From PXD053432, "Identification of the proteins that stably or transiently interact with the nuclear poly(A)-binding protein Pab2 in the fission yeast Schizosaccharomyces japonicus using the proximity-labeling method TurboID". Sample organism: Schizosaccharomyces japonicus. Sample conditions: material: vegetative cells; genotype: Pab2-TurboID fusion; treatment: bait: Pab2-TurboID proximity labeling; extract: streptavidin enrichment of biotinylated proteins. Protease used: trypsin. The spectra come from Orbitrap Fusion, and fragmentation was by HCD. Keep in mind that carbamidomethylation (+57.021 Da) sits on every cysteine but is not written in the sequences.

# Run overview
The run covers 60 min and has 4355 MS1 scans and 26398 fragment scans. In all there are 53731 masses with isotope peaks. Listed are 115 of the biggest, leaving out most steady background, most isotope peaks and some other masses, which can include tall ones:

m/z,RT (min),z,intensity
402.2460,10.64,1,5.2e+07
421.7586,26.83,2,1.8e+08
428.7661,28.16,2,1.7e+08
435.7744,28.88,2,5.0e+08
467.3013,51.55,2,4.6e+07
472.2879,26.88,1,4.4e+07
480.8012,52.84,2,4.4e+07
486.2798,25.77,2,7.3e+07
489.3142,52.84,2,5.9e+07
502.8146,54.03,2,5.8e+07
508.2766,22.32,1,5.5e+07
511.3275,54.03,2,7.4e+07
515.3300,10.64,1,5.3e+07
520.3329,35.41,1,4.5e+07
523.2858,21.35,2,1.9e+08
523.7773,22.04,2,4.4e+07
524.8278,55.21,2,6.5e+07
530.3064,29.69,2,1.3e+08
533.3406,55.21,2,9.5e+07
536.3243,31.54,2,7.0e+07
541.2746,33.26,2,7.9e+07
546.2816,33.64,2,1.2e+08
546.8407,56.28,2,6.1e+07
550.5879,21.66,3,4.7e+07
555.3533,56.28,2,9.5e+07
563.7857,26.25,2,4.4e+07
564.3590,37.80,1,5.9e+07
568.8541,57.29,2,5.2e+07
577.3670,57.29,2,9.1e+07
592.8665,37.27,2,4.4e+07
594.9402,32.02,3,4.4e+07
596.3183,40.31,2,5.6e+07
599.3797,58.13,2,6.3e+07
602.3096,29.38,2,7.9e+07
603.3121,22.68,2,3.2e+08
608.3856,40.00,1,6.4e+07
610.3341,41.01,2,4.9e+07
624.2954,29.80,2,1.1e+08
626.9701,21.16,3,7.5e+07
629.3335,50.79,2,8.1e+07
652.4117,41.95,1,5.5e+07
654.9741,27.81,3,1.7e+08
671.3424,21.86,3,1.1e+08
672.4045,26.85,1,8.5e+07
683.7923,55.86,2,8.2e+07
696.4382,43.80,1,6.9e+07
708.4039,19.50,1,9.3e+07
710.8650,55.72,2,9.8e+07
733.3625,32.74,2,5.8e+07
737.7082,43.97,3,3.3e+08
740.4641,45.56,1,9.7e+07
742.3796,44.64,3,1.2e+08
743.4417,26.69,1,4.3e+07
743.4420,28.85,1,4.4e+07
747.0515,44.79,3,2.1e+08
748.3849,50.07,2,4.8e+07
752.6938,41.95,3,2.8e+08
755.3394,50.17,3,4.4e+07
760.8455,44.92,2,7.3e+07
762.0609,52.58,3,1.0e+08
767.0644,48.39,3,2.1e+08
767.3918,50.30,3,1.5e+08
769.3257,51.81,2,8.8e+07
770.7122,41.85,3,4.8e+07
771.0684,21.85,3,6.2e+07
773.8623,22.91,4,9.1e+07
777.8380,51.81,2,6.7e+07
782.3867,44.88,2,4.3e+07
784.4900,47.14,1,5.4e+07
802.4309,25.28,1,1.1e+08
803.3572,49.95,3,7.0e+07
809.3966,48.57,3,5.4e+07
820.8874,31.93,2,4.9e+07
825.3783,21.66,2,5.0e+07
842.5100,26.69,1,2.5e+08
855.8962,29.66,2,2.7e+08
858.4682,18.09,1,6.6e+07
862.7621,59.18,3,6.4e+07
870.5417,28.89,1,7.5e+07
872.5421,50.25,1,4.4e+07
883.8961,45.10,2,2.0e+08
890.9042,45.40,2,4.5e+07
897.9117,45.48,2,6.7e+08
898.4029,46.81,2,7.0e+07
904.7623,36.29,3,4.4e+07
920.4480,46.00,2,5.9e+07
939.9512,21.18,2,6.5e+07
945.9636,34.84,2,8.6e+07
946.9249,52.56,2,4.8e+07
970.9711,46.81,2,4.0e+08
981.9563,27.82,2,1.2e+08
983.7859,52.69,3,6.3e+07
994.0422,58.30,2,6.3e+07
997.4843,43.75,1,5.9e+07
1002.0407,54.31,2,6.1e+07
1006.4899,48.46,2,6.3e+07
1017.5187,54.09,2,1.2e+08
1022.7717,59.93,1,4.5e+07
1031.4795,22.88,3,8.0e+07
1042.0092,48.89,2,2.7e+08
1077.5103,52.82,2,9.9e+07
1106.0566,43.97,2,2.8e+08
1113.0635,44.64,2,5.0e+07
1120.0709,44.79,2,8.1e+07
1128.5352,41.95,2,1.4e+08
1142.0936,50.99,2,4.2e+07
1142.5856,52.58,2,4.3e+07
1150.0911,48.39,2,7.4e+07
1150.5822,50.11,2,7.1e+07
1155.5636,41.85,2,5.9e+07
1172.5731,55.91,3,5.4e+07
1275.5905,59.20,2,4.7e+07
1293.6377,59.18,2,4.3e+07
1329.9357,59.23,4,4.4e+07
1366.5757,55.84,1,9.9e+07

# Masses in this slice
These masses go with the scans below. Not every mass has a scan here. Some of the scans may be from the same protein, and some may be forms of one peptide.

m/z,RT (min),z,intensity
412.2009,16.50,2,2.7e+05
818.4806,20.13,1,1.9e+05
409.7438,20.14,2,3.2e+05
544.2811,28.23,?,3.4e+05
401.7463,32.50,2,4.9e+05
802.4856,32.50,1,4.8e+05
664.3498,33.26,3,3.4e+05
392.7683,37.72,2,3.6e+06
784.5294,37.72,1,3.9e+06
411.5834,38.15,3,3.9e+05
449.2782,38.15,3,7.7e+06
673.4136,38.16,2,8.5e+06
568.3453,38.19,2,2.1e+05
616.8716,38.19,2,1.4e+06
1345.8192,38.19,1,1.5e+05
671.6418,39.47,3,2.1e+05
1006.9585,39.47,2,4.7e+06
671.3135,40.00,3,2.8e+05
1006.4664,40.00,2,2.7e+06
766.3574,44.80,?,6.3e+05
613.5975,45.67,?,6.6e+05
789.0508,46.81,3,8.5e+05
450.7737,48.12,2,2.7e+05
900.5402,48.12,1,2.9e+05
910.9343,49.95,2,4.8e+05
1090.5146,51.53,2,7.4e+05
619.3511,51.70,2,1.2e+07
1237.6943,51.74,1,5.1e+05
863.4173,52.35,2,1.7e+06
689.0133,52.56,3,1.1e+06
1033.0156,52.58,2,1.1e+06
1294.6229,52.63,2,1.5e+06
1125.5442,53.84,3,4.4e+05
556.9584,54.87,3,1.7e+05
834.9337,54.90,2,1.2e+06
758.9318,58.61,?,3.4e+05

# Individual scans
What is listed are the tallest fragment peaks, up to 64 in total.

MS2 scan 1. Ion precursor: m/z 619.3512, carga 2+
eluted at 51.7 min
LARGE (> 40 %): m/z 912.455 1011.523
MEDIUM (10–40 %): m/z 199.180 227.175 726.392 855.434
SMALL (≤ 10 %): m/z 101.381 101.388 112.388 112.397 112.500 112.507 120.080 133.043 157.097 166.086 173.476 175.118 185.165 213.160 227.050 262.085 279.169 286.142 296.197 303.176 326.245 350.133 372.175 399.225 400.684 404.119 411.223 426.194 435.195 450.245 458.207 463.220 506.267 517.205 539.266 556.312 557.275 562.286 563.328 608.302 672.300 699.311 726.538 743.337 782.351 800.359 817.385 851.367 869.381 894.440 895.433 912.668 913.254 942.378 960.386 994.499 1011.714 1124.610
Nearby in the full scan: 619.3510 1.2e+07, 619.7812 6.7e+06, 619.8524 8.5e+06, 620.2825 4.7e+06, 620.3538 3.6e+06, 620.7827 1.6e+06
Plausible peptides: {"ILVGEYLFQR": "99%"}
Identified fragments:
ion	m/z
Imm-F	120.080
int(VG)	157.097
y1	175.118
int(LV-CO)	185.165
a2	199.180
int(LV)	213.160
b2	227.175
y2	303.176
b3	326.245
int(GEY)	350.133
int(LVGE)	399.225
y3	450.245
int(GEYL)	463.220
y8²⁺	506.267
y4	563.328
y5	726.392
y6	855.434
y7-H2O	894.440
y7-NH3	895.433
y7	912.455
y8-NH3	994.499
y8	1011.523
y9	1124.610

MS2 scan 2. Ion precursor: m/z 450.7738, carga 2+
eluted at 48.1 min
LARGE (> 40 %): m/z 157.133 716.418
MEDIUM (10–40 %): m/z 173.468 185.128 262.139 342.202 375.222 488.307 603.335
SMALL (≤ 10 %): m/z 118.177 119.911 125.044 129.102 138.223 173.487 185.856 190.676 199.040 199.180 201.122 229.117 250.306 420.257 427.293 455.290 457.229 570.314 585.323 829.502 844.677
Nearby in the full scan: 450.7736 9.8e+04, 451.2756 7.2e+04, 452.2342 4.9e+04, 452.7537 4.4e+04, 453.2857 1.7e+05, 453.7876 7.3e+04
Plausible peptides: {"ALLDLIDK": "99%"}
Identified fragments:
ion	m/z
y1-H2O	129.102
a2	157.133
b2	185.128
int(LD-CO)	201.122
int(LD)	229.117
y2	262.139
int(LLD)	342.202
y3	375.222
int(DLID)	457.229
y4	488.307
y5-H2O	585.323
y5	603.335
y6	716.418
y7	829.502

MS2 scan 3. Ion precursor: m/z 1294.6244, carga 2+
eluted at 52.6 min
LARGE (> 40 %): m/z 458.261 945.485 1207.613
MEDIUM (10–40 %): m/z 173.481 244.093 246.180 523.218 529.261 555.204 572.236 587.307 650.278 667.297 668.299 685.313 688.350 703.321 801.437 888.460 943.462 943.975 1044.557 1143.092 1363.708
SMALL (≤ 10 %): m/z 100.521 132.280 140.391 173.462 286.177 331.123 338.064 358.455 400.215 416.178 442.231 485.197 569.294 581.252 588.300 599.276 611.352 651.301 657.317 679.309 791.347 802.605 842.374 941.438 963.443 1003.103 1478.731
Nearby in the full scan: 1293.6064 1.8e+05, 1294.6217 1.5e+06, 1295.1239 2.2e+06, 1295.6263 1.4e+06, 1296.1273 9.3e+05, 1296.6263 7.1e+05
Plausible peptides: {"TAINESSPYFDGVYVGSLTEPDVK": "99%"}
Identified fragments:
ion	m/z
int(NE)	244.093
y2	246.180
b3	286.177
int(NES)	331.123
b4	400.215
y4	458.261
int(PYFD)	523.218
b5	529.261
y5-H2O	569.294
y5	587.307
int(PYFDGV)	679.309
b7-H2O	685.313
y6	688.350
b7	703.321
y7	801.437
y8	888.460
y17²⁺	943.462
y9	945.485
b9	963.443
y10	1044.557
y11	1207.613
y13	1363.708
y14	1478.731

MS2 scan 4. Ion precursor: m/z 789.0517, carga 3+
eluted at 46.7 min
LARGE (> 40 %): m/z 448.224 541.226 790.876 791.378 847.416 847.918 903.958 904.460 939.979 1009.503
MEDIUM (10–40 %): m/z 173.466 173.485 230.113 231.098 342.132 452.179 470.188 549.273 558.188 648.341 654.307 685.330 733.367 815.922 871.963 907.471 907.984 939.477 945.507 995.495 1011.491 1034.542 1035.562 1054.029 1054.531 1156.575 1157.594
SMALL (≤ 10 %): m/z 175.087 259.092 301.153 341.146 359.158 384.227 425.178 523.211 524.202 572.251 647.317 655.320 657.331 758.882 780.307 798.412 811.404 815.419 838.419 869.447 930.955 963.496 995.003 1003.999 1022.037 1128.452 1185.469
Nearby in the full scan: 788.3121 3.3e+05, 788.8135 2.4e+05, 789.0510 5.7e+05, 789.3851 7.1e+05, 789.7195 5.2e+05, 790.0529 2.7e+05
Plausible peptides: {"EETQALIDATHFPTYVTPM[Oxidation]GK": "99%"}
Identified fragments:
ion	m/z
int(TQ)	230.113
a2	231.098
b2	259.092
int(TQA)	301.153
int(ETQ-H2O)	341.146
b3-H2O	342.132
int(ETQ)	359.158
y4-CH4SO	384.227
int(DATH)	425.178
y4	448.224
b4-H2O	470.188
b5-H2O	541.226
y5	549.273
y11²⁺	647.317
y6	648.341
b6-H2O	654.307
y13²⁺	733.367
y14²⁺	790.876
y14²⁺ isotope	791.378
y7	811.404
y15-CH4SO²⁺	815.419
y15-H2O²⁺	838.419
y15²⁺	847.416
y15²⁺ isotope	847.918
y16-CH4SO²⁺	871.963
y16²⁺	903.958
y16²⁺ isotope	904.460
y17-NH3²⁺	930.955
y17²⁺	939.477
y9-CH4SO	945.507
y18-NH3²⁺	995.003
y9	1009.503
y19-CH4SO²⁺	1022.037
y19²⁺	1054.029
y19²⁺ isotope	1054.531
y10	1156.575

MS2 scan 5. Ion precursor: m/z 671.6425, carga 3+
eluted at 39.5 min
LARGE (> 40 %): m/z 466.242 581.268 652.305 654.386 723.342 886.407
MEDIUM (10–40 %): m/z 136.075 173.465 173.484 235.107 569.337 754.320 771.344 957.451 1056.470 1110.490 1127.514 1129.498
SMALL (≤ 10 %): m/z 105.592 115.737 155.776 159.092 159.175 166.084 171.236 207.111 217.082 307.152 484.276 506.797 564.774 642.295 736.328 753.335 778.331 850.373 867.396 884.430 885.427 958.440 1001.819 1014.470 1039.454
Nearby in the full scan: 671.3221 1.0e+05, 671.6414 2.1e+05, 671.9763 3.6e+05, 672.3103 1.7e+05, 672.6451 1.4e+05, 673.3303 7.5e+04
Plausible peptides: {"WVGNANELN[Deamidated]GAYAADGYAR": "98%"}
Identified fragments:
ion	m/z
Imm-Y	136.075
Imm-W	159.092
int(AY-CO)	207.111
int(AY)	235.107
y4	466.242
y5	581.268
b6	642.295
y6	652.305
y7	723.342
b7-H2O	753.335
b7-NH3	754.320
b7	771.344
b8-NH3	867.396
b8	884.430
y8	886.407
y9	957.451
y10	1014.470
b10-NH3	1039.454
b10	1056.470
b11-NH3	1110.490
b11	1127.514
y11	1129.498

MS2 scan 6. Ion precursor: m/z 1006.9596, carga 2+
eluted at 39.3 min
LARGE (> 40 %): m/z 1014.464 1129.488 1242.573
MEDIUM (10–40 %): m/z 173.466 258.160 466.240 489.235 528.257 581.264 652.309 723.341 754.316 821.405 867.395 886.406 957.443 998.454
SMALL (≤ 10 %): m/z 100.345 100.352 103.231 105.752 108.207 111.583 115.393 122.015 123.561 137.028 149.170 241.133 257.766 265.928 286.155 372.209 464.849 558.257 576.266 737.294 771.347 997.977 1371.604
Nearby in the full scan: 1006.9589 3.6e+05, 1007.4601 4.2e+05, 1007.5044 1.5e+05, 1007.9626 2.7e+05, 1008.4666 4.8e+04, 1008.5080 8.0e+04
The same neutral mass as scan 5, in a different charge state and at about the same time. The peaks in common include scan 5's y4, y5, y6, y7, y8, y9, y10 and y11.
Plausible peptides: {"WVGNANELN[Deamidated]GAYAADGYAR": "99%"}
Identified fragments:
ion	m/z
a2	258.160
b2	286.155
y4	466.240
b5	528.257
y5	581.264
y6	652.309
y7	723.341
b7-NH3	754.316
b7	771.347
b8-NH3	867.395
y8	886.406
y9	957.443
precursor-NH3²⁺	998.454
y10	1014.464
y11	1129.488
y12	1242.573
y13	1371.604

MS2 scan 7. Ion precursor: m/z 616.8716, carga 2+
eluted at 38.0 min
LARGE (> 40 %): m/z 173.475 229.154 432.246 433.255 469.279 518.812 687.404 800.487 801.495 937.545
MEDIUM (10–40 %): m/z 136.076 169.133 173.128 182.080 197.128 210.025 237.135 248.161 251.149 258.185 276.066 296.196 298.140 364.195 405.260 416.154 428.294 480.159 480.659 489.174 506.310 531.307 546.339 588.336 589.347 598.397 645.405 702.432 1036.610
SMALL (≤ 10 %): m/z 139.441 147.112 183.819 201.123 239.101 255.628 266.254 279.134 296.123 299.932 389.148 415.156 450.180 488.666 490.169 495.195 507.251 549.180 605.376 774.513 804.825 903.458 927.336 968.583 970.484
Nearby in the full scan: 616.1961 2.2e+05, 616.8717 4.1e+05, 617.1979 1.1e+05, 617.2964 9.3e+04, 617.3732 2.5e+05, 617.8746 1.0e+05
Plausible peptides: {"PVVHIVGVPSTK": "99%"}
Identified fragments:
ion	m/z
y1	147.112
a2	169.133
b2	197.128
int(VH)	237.135
y2	248.161
int(HI)	251.149
b3	296.196
a4	405.260
y4	432.246
b4	433.255
y9²⁺	469.279
y10²⁺	518.812
y5	531.307
b5	546.339
y6	588.336
b6	645.405
y7	687.404
b7	702.432
y8	800.487
b8	801.495
y9	937.545
y10	1036.610

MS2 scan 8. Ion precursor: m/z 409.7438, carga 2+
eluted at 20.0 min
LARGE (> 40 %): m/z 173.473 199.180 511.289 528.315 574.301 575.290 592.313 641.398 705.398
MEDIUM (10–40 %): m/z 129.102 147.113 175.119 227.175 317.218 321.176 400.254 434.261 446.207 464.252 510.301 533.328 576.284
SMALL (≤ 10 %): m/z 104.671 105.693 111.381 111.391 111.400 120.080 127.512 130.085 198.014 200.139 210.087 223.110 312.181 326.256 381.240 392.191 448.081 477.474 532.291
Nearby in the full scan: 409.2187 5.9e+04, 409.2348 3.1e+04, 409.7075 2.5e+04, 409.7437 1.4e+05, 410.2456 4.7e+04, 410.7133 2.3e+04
Plausible peptides: {"LLQM[Oxidation]GIK": "95%"}
Identified fragments:
ion	m/z
y1-H2O	129.102
y1-NH3	130.085
y1	147.113
a2	199.180
b2	227.175
y3	317.218
y4-CH4SO	400.254
int(LQM[Oxidation]G)	446.207
y4	464.252
y5-CH4SO	528.315
y5-NH3	575.290
y5	592.313
y6-CH4SO	641.398
y6	705.398

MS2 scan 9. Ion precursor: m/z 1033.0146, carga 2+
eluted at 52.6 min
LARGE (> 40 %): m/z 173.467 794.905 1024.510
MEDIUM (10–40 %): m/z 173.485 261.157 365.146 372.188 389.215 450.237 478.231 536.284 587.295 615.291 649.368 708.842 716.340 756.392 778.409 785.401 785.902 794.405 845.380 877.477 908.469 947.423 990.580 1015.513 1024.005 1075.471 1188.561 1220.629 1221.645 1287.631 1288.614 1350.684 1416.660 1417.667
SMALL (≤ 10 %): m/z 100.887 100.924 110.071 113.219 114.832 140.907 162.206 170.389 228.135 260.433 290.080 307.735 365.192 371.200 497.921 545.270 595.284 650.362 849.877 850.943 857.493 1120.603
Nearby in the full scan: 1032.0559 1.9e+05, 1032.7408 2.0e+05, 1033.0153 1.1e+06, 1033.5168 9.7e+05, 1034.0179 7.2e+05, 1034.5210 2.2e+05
Plausible peptides: {"SYNIHTETELVELFQNK": "99%"}
Identified fragments:
ion	m/z
Imm-H	110.071
int(NI)	228.135
y2	261.157
b3	365.146
int(NIH)	365.192
y3-NH3	372.188
y3	389.215
a4	450.237
b4	478.231
y4	536.284
a5	587.295
b5	615.291
y5	649.368
b12²⁺	708.842
b6	716.340
y6	778.409
y13-H2O²⁺	785.401
y13-NH3²⁺	785.902
y13²⁺	794.405
y13²⁺ isotope	794.905
b7	845.380
y14²⁺	850.943
y7	877.477
y8	990.580
precursor-H2O²⁺	1024.005
precursor-NH3²⁺	1024.510
b9	1075.471
b10	1188.561
b11	1287.631
b12	1416.660
b12 isotope	1417.667

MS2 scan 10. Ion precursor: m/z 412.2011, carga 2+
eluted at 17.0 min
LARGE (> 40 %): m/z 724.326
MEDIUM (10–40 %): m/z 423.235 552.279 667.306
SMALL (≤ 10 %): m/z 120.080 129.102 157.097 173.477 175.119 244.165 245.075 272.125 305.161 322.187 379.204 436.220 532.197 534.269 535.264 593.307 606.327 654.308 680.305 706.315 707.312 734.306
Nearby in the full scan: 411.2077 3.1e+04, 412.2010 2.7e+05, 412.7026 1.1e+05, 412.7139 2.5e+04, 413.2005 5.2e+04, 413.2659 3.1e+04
Plausible peptides: {"VGDETFR": "99%"}
Identified fragments:
ion	m/z
Imm-F	120.080
a2	129.102
b2	157.097
y1	175.119
int(DE)	245.075
b3	272.125
y2-NH3	305.161
y2	322.187
y3	423.235
y4-H2O	534.269
y4	552.279
y5	667.306
y6-H2O	706.315
y6	724.326

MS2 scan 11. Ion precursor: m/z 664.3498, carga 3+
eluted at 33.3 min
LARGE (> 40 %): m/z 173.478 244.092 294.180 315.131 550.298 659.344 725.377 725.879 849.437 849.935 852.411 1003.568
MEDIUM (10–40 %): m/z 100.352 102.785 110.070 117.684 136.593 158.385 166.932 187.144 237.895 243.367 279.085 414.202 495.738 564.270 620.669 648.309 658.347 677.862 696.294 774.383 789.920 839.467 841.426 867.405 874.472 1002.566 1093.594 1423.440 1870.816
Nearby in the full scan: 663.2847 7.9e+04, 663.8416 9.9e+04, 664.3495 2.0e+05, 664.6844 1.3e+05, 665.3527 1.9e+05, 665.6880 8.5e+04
Plausible peptides: {"N[Deamidated]QAVKPLLHHTLGDGDFK": "65%", "NQ[Deamidated]AVKPLLHHTLGDGDFK": "20%"}
Identified fragments under the best match:
ion	m/z
Imm-H	110.070
b2	244.092
y2	294.180
b3	315.131
b4	414.202
precursor-H2O³⁺	658.347
y13²⁺	725.377
y13²⁺ isotope	725.879
b16²⁺	849.437
b16²⁺ isotope	849.935
y8	852.411
y16²⁺	874.472
b9	1002.566
b9 isotope	1003.568

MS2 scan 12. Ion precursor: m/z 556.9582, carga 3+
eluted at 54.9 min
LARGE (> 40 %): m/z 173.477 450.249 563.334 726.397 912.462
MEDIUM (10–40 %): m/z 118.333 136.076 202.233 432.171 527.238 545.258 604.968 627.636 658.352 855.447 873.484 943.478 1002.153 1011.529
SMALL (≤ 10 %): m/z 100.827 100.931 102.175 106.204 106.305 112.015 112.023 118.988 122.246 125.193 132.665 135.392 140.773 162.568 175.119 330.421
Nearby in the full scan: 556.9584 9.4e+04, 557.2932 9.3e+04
Against scan 1, the neutral mass is about 431.16 Da heavier. Shared peaks include that scan's y1, y3, y4, y5, y6, y7 and y8. Shifted by that mass: that scan's b2 to 658.352 (b6 here).
Plausible peptides: {"SSEQILVGEYLFQR": "99%"}
Identified fragments:
ion	m/z
Imm-Y	136.076
y1	175.119
b4	432.171
y3	450.249
b5	545.258
y4	563.334
b6	658.352
y5	726.397
y6	855.447
y7	912.462
b9	943.478
y8	1011.529

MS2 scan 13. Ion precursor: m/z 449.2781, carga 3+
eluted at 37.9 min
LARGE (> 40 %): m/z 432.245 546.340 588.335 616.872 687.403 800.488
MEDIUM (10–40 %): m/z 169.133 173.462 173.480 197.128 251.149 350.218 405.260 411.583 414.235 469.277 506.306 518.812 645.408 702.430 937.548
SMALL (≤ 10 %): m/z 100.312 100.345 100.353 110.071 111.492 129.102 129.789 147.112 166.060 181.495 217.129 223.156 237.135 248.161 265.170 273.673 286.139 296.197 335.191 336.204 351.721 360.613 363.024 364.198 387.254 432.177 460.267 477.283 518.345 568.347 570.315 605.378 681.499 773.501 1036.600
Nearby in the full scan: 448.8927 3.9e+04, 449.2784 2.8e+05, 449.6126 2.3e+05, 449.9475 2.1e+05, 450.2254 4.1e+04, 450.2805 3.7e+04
Compared with scan 7, this peptide measures about 113.08 Da heavier. Shared peaks include that scan's y2, y4, y6, y7, y8, y9, y9²⁺ and y10²⁺. Moved by the same mass: that scan's b4 to 546.340 (b5 here).
Plausible peptides: {"IPVVHIVGVPSTK": "99%"}
Identified fragments:
ion	m/z
Imm-H	110.071
y1-H2O	129.102
y1	147.112
int(PV-CO)	169.133
int(PV)	197.128
int(HI-CO)	223.156
int(VH)	237.135
y2	248.161
int(HI)	251.149
b5²⁺	273.673
int(PST)	286.139
int(PVV)	296.197
y3	335.191
int(VVH)	336.204
int(VHI)	350.218
y12³⁺	411.583
y4-H2O	414.235
y4	432.245
y9-H2O²⁺	460.267
y9²⁺	469.277
a5	518.345
y10²⁺	518.812
b5	546.340
y11²⁺	568.347
y6	588.335
y12²⁺	616.872
int(PVVHIV)	645.408
y7	687.403
y8	800.488
y9	937.548

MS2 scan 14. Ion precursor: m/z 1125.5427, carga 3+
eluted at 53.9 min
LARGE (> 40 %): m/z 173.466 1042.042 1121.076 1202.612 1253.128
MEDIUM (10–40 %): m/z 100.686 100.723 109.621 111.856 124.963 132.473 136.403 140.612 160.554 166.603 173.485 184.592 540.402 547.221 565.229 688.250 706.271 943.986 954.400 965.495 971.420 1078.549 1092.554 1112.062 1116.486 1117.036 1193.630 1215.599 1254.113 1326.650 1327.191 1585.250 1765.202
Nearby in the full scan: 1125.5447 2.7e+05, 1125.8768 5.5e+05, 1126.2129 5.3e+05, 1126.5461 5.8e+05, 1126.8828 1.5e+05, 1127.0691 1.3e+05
Plausible peptides: {"SDFNTGTFTYGTPVTNTIELHSTWTQVGTAK": "90%"}
Identified fragments:
ion	m/z
b5-H2O	547.221
b5	565.229
b7-NH3	706.271
y17²⁺	943.986
b9-NH3	954.400
b9	971.420
y19²⁺	1042.042
y10	1078.549
y20²⁺	1092.554
y21-H2O²⁺	1112.062
y21²⁺	1121.076
y22²⁺	1202.612
y11	1215.599
y23²⁺	1253.128
y24²⁺	1326.650

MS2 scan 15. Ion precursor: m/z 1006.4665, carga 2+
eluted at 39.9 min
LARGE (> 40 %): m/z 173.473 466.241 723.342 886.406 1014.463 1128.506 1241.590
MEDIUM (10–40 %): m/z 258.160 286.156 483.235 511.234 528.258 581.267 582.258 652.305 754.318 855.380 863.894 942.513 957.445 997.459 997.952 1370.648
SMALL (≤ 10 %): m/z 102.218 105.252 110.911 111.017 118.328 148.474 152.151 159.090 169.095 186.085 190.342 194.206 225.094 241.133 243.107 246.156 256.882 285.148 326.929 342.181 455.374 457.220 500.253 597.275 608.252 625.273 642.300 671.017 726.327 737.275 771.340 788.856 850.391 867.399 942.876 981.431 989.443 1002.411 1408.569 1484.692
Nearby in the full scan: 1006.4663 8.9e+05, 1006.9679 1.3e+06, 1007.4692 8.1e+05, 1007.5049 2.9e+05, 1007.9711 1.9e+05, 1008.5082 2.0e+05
Against scan 6, the neutral mass is about 0.99 Da lighter. Shared peaks include that scan's b7, y4, y5, y6, y7, y8, y9 and y10. Moved by the same mass: that scan's y11 to 1128.506, y12 to 1241.590, y13 to 1370.648.
Plausible peptides: {"WVGNANELNGAYAADGYAR": "99%"}
Identified fragments:
ion	m/z
Imm-W	159.090
y2	246.156
a2	258.160
b2	286.156
b4	457.220
y4	466.241
b5-NH3	511.234
b5	528.258
y5	581.267
b6-NH3	625.273
b6	642.300
y6	652.305
y7	723.342
b7-NH3	754.318
b7	771.340
y17-NH3²⁺	855.380
y17²⁺	863.894
b8-NH3	867.399
y8	886.406
y9	957.445
precursor-H2O²⁺	997.459
precursor-NH3²⁺	997.952
y10	1014.463
y11	1128.506
y12	1241.590
y13	1370.648
y14	1484.692

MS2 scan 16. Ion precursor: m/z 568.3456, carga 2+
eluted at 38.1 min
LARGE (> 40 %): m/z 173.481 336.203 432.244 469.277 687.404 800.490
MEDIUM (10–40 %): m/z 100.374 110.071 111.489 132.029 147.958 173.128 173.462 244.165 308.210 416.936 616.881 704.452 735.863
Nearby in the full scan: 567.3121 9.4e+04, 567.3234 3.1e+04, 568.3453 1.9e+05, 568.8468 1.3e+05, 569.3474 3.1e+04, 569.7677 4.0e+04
Relative to scan 7, the neutral mass is about 97.05 Da lighter. The two peak together, so the shorter may have broken off the longer in the ion source. The peaks in common include scan 7's y4, y7, y8 and y9²⁺. Shifted by that mass: scan 7's b4 to 336.203 (b3 here), b8 to 704.452 (b7 here).
Plausible peptides: {"VVHIVGVPSTK": "90%"}
Identified fragments:
ion	m/z
Imm-H	110.071
a3	308.210
b3	336.203
y4	432.244
y9²⁺	469.277
y7	687.404
b7	704.452
y8	800.490

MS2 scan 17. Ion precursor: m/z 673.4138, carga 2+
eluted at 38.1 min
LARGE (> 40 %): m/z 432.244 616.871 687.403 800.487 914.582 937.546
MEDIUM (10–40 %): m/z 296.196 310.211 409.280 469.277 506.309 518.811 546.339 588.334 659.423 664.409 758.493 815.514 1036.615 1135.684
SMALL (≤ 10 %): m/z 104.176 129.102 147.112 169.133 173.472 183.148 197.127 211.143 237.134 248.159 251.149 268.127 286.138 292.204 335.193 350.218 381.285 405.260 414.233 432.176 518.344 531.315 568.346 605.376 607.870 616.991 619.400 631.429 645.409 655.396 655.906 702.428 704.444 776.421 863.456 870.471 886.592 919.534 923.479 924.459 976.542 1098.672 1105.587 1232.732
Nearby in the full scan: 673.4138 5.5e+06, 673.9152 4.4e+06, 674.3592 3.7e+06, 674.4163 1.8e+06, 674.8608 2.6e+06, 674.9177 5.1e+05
The same neutral mass as scan 13, in a different charge state and at about the same time. Shared peaks include scan 13's y6, y7, y8, y9, y9²⁺, y10²⁺, y11²⁺ and y12²⁺.
Plausible peptides: {"IPVVHIVGVPSTK": "99%"}
Identified fragments:
ion	m/z
y1-H2O	129.102
y1	147.112
int(PV-CO)	169.133
a2	183.148
int(PV)	197.127
b2	211.143
int(VH)	237.134
y2	248.159
int(HI)	251.149
int(PST-H2O)	268.127
int(PST)	286.138
b3-H2O	292.204
int(PVV)	296.196
b3	310.211
y3	335.193
int(VHI)	350.218
a4	381.285
b4	409.280
y4-H2O	414.233
y4	432.244
y9²⁺	469.277
a5	518.344
y10²⁺	518.811
y5	531.315
b5	546.339
y11²⁺	568.346
y6	588.334
y12-H2O²⁺	607.870
y12²⁺	616.871
a6	631.429
int(PVVHIV)	645.409
b6	659.423
precursor-H2O²⁺	664.409
y7	687.403
b7	758.493
y8	800.487
b8	815.514
a9	886.592
b9	914.582
y9-H2O	919.534
y9	937.546
y10	1036.615
b11	1098.672
y11	1135.684
y12	1232.732

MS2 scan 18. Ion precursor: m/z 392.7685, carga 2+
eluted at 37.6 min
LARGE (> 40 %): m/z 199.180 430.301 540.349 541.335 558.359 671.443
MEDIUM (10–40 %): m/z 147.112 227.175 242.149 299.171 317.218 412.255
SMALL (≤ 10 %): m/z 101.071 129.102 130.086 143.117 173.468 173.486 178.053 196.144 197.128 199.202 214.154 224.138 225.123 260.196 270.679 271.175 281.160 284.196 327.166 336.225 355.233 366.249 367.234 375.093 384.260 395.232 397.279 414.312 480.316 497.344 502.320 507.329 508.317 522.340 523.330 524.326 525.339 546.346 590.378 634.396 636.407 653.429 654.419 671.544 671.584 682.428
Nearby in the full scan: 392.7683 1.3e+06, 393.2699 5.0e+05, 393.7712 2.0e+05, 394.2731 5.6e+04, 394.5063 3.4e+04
Plausible peptides: {"LLQLGIK": "95%"}
Identified fragments:
ion	m/z
Imm-Q	101.071
y1-H2O	129.102
y1-NH3	130.086
y1	147.112
a2	199.180
int(LQ-CO)	214.154
b2	227.175
int(LQ)	242.149
y2	260.196
int(LGI)	284.196
int(QLG)	299.171
y3	317.218
y6²⁺	336.225
b3	355.233
int(LQLG)	412.255
y4	430.301
a5	497.344
b5-H2O	507.329
b5-NH3	508.317
b5	525.339
y5-NH3	541.335
y5	558.359
y6-NH3	654.419
y6	671.443

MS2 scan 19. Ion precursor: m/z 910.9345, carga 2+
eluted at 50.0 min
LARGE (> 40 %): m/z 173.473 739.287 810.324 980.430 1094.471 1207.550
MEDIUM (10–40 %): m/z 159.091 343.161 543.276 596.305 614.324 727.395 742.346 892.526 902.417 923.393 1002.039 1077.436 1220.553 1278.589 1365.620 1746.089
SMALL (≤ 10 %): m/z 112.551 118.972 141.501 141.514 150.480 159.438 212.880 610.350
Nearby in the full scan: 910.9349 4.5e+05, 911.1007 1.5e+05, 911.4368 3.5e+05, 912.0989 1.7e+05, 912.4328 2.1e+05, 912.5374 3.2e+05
Plausible peptides: {"GVGELSALNGIAGCMSER": "99%"}
Identified fragments:
ion	m/z
b4	343.161
b6	543.276
b7-H2O	596.305
b8	727.395
y6	739.287
y7	810.324
precursor-NH3²⁺	902.417
y8	923.393
y9	980.430
y10-NH3	1077.436
y10	1094.471
y11	1207.550
y12	1278.589
y13	1365.620

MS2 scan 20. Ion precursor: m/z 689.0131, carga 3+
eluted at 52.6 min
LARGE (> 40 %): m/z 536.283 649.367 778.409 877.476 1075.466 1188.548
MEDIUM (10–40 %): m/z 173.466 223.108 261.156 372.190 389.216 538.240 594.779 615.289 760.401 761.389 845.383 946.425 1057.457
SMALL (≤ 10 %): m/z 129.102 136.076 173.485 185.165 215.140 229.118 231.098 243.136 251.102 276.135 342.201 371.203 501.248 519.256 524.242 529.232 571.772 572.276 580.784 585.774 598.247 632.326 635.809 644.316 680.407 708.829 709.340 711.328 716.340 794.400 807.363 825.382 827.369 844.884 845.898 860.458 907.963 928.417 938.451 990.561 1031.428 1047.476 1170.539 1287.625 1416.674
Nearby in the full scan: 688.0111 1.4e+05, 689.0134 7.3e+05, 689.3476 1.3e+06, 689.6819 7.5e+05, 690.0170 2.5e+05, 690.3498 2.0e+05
Same neutral mass as scan 9, in a different charge state and at about the same time. The peaks in common include scan 9's y2, y3, y4, y5, y6, y7, y8 and y13²⁺.
Plausible peptides: {"SYNIHTETELVELFQNK": "99%"}
Identified fragments:
ion	m/z
y1-H2O	129.102
Imm-Y	136.076
int(EL-CO)	215.140
a2	223.108
int(VE)	229.118
int(TE)	231.098
int(EL)	243.136
b2	251.102
y2	261.156
int(FQ)	276.135
int(ELV)	342.201
y3-H2O	371.203
y3-NH3	372.190
y3	389.216
y4-NH3	519.256
b9-H2O²⁺	529.232
y4	536.283
b9²⁺	538.240
b10-H2O²⁺	585.774
b10²⁺	594.779
b5	615.289
b11-NH3²⁺	635.809
b11²⁺	644.316
y5	649.367
b12²⁺	708.829
b6	716.340
y6-H2O	760.401
y6-NH3	761.389
y6	778.409
y13²⁺	794.400
b7-H2O	827.369
b7	845.383
y7-NH3	860.458
y7	877.476
y15²⁺	907.963
b8-H2O	928.417
b8	946.425
y8	990.561
a9	1047.476
b9-H2O	1057.457
b9	1075.466
b10-H2O	1170.539
b10	1188.548
b11	1287.625
b12	1416.674

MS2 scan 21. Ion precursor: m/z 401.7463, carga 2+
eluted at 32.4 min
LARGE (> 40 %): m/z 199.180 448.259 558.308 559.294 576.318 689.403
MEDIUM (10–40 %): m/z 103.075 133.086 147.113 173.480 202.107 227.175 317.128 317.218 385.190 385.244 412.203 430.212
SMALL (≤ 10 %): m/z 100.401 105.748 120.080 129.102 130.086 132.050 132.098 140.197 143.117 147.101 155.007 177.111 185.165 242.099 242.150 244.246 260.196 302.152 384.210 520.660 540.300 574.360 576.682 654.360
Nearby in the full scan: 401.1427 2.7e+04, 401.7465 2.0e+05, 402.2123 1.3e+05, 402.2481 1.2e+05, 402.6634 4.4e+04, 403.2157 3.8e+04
Against scan 8, the neutral mass is about 16.00 Da lighter. The peaks in common include scan 8's b2, y1 and y3. Shifted by that mass: that scan's y4 to 448.259, y5 to 576.318, y6 to 689.403.
Plausible peptides: {"LLQMGIK": "98%"}
Identified fragments:
ion	m/z
y1-H2O	129.102
y1-NH3	130.086
y1	147.113
a2	199.180
b2	227.175
int(LQ)	242.150
y2	260.196
int(MGI)	302.152
int(QMG)	317.128
y3	317.218
int(LQMG)	430.212
y4	448.259
y5-NH3	559.294
y5	576.318
y6	689.403

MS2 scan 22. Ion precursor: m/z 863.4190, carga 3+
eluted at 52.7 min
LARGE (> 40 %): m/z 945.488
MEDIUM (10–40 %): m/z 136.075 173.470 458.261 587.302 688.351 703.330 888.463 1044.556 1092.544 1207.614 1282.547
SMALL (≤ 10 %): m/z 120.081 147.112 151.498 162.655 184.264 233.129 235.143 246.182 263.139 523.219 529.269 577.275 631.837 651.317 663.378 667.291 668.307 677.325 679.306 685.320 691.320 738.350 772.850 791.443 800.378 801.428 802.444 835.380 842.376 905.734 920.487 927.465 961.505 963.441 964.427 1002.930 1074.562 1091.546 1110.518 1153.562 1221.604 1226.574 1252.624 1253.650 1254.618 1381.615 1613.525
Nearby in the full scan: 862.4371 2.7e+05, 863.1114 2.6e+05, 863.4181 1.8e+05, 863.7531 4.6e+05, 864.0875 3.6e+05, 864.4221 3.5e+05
Same neutral mass as scan 3, in a different charge state and at about the same time. Shared peaks include that scan's y4, y5, y6, y7, y8, y9, y10 and y11.
Plausible peptides: {"TAINESSPYFDGVYVGSLTEPDVK": "99%"}
Identified fragments:
ion	m/z
Imm-F	120.081
Imm-Y	136.075
y1	147.112
int(VY-CO)	235.143
y2	246.182
int(VY)	263.139
y4	458.261
int(PYFD)	523.219
b5	529.269
y5	587.302
int(PYFDGV)	679.306
b7-H2O	685.320
y6	688.351
b7	703.330
b8	800.378
y7	801.428
y8	888.463
y9-H2O	927.465
y9	945.488
b9	963.441
y10	1044.556
b10	1110.518
y11	1207.614
b12	1282.547
b13	1381.615

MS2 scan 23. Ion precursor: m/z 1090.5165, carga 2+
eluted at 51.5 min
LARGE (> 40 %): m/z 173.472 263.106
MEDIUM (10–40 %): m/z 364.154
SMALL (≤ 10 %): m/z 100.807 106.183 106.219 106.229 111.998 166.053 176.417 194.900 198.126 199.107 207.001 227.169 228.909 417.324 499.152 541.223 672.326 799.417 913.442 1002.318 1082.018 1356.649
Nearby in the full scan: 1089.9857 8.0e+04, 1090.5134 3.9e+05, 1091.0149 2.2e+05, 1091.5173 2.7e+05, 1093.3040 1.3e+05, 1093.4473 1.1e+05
Plausible peptides: {"EETQALIDATHFPTYVTPM[Oxidation]": "80%"}
Identified fragments:
ion	m/z
y1	166.053
y2-CH4SO	199.107
y2	263.106
y3	364.154
b5-H2O	541.223
b6	672.326
b12	1356.649

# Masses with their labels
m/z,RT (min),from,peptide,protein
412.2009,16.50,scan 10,VGDETFR,Pyruvate decarboxylase (B6K7W8)
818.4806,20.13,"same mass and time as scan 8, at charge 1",LLQM[Oxidation]GIK,a variant or close relative of Pyruvate decarboxylase (B6K7W8)
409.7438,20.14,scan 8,LLQM[Oxidation]GIK,a variant or close relative of Pyruvate decarboxylase (B6K7W8)
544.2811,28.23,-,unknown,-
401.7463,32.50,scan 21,LLQMGIK,a variant or close relative of Pyruvate decarboxylase (B6K7W8)
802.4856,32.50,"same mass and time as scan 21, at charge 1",LLQMGIK,a variant or close relative of Pyruvate decarboxylase (B6K7W8)
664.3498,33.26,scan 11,N[Deamidated]QAVKPLLHHTLGDGDFK (site uncertain),Pyruvate decarboxylase (B6K7W8)
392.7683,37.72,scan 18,LLQLGIK,Pyruvate decarboxylase (B6K7W8)
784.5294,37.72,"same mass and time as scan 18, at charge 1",LLQLGIK,Pyruvate decarboxylase (B6K7W8)
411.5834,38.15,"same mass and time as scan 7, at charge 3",PVVHIVGVPSTK,Pyruvate decarboxylase (B6K7W8)
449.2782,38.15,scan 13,IPVVHIVGVPSTK,Pyruvate decarboxylase (B6K7W8)
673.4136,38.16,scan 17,IPVVHIVGVPSTK,Pyruvate decarboxylase (B6K7W8)
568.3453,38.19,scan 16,VVHIVGVPSTK,Pyruvate decarboxylase (B6K7W8)
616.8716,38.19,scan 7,PVVHIVGVPSTK,Pyruvate decarboxylase (B6K7W8)
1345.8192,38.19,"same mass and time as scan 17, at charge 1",IPVVHIVGVPSTK,Pyruvate decarboxylase (B6K7W8)
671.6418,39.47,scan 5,WVGNANELN[Deamidated]GAYAADGYAR,Pyruvate decarboxylase (B6K7W8)
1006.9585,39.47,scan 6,WVGNANELN[Deamidated]GAYAADGYAR,Pyruvate decarboxylase (B6K7W8)
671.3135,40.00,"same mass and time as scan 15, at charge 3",WVGNANELNGAYAADGYAR,Pyruvate decarboxylase (B6K7W8)
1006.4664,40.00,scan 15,WVGNANELNGAYAADGYAR,Pyruvate decarboxylase (B6K7W8)
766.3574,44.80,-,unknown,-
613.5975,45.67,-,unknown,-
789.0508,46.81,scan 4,EETQALIDATHFPTYVTPM[Oxidation]GK,a variant or close relative of Pyruvate decarboxylase (B6K7W8)
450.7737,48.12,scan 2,ALLDLIDK,Pyruvate decarboxylase (B6K7W8)
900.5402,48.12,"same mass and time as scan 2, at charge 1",ALLDLIDK,Pyruvate decarboxylase (B6K7W8)
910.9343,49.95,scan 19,GVGELSALNGIAGCMSER,Pyruvate decarboxylase (B6K7W8)
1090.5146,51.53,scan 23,EETQALIDATHFPTYVTPM[Oxidation] (uncertain),"a variant or close relative of Pyruvate decarboxylase (B6K7W8), if the peptide is right"
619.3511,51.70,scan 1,ILVGEYLFQR,Pyruvate decarboxylase (B6K7W8)
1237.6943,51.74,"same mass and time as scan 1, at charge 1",ILVGEYLFQR,Pyruvate decarboxylase (B6K7W8)
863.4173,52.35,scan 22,TAINESSPYFDGVYVGSLTEPDVK,a variant or close relative of Pyruvate decarboxylase (B6K7W8)
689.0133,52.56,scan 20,SYNIHTETELVELFQNK,a variant or close relative of Pyruvate decarboxylase (B6K7W8)
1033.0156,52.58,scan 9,SYNIHTETELVELFQNK,a variant or close relative of Pyruvate decarboxylase (B6K7W8)
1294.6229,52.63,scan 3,TAINESSPYFDGVYVGSLTEPDVK,a variant or close relative of Pyruvate decarboxylase (B6K7W8)
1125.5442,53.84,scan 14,SDFNTGTFTYGTPVTNTIELHSTWTQVGTAK,a variant or close relative of Pyruvate decarboxylase (B6K7W8)
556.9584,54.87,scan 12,SSEQILVGEYLFQR,a variant or close relative of Pyruvate decarboxylase (B6K7W8)
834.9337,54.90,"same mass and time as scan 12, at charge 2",SSEQILVGEYLFQR,a variant or close relative of Pyruvate decarboxylase (B6K7W8)
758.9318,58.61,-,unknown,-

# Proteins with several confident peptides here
- Scans 1, 2, 3, 4, 5, 6, 7, 8, 9, 10, 11, 12, 13, 14, 15, 16, 17, 18, 19, 20, 21 and 22: 16 peptides of Pyruvate decarboxylase (SJAG_04842, B6K7W8) or of its close relatives. Scan 23 may belong here too.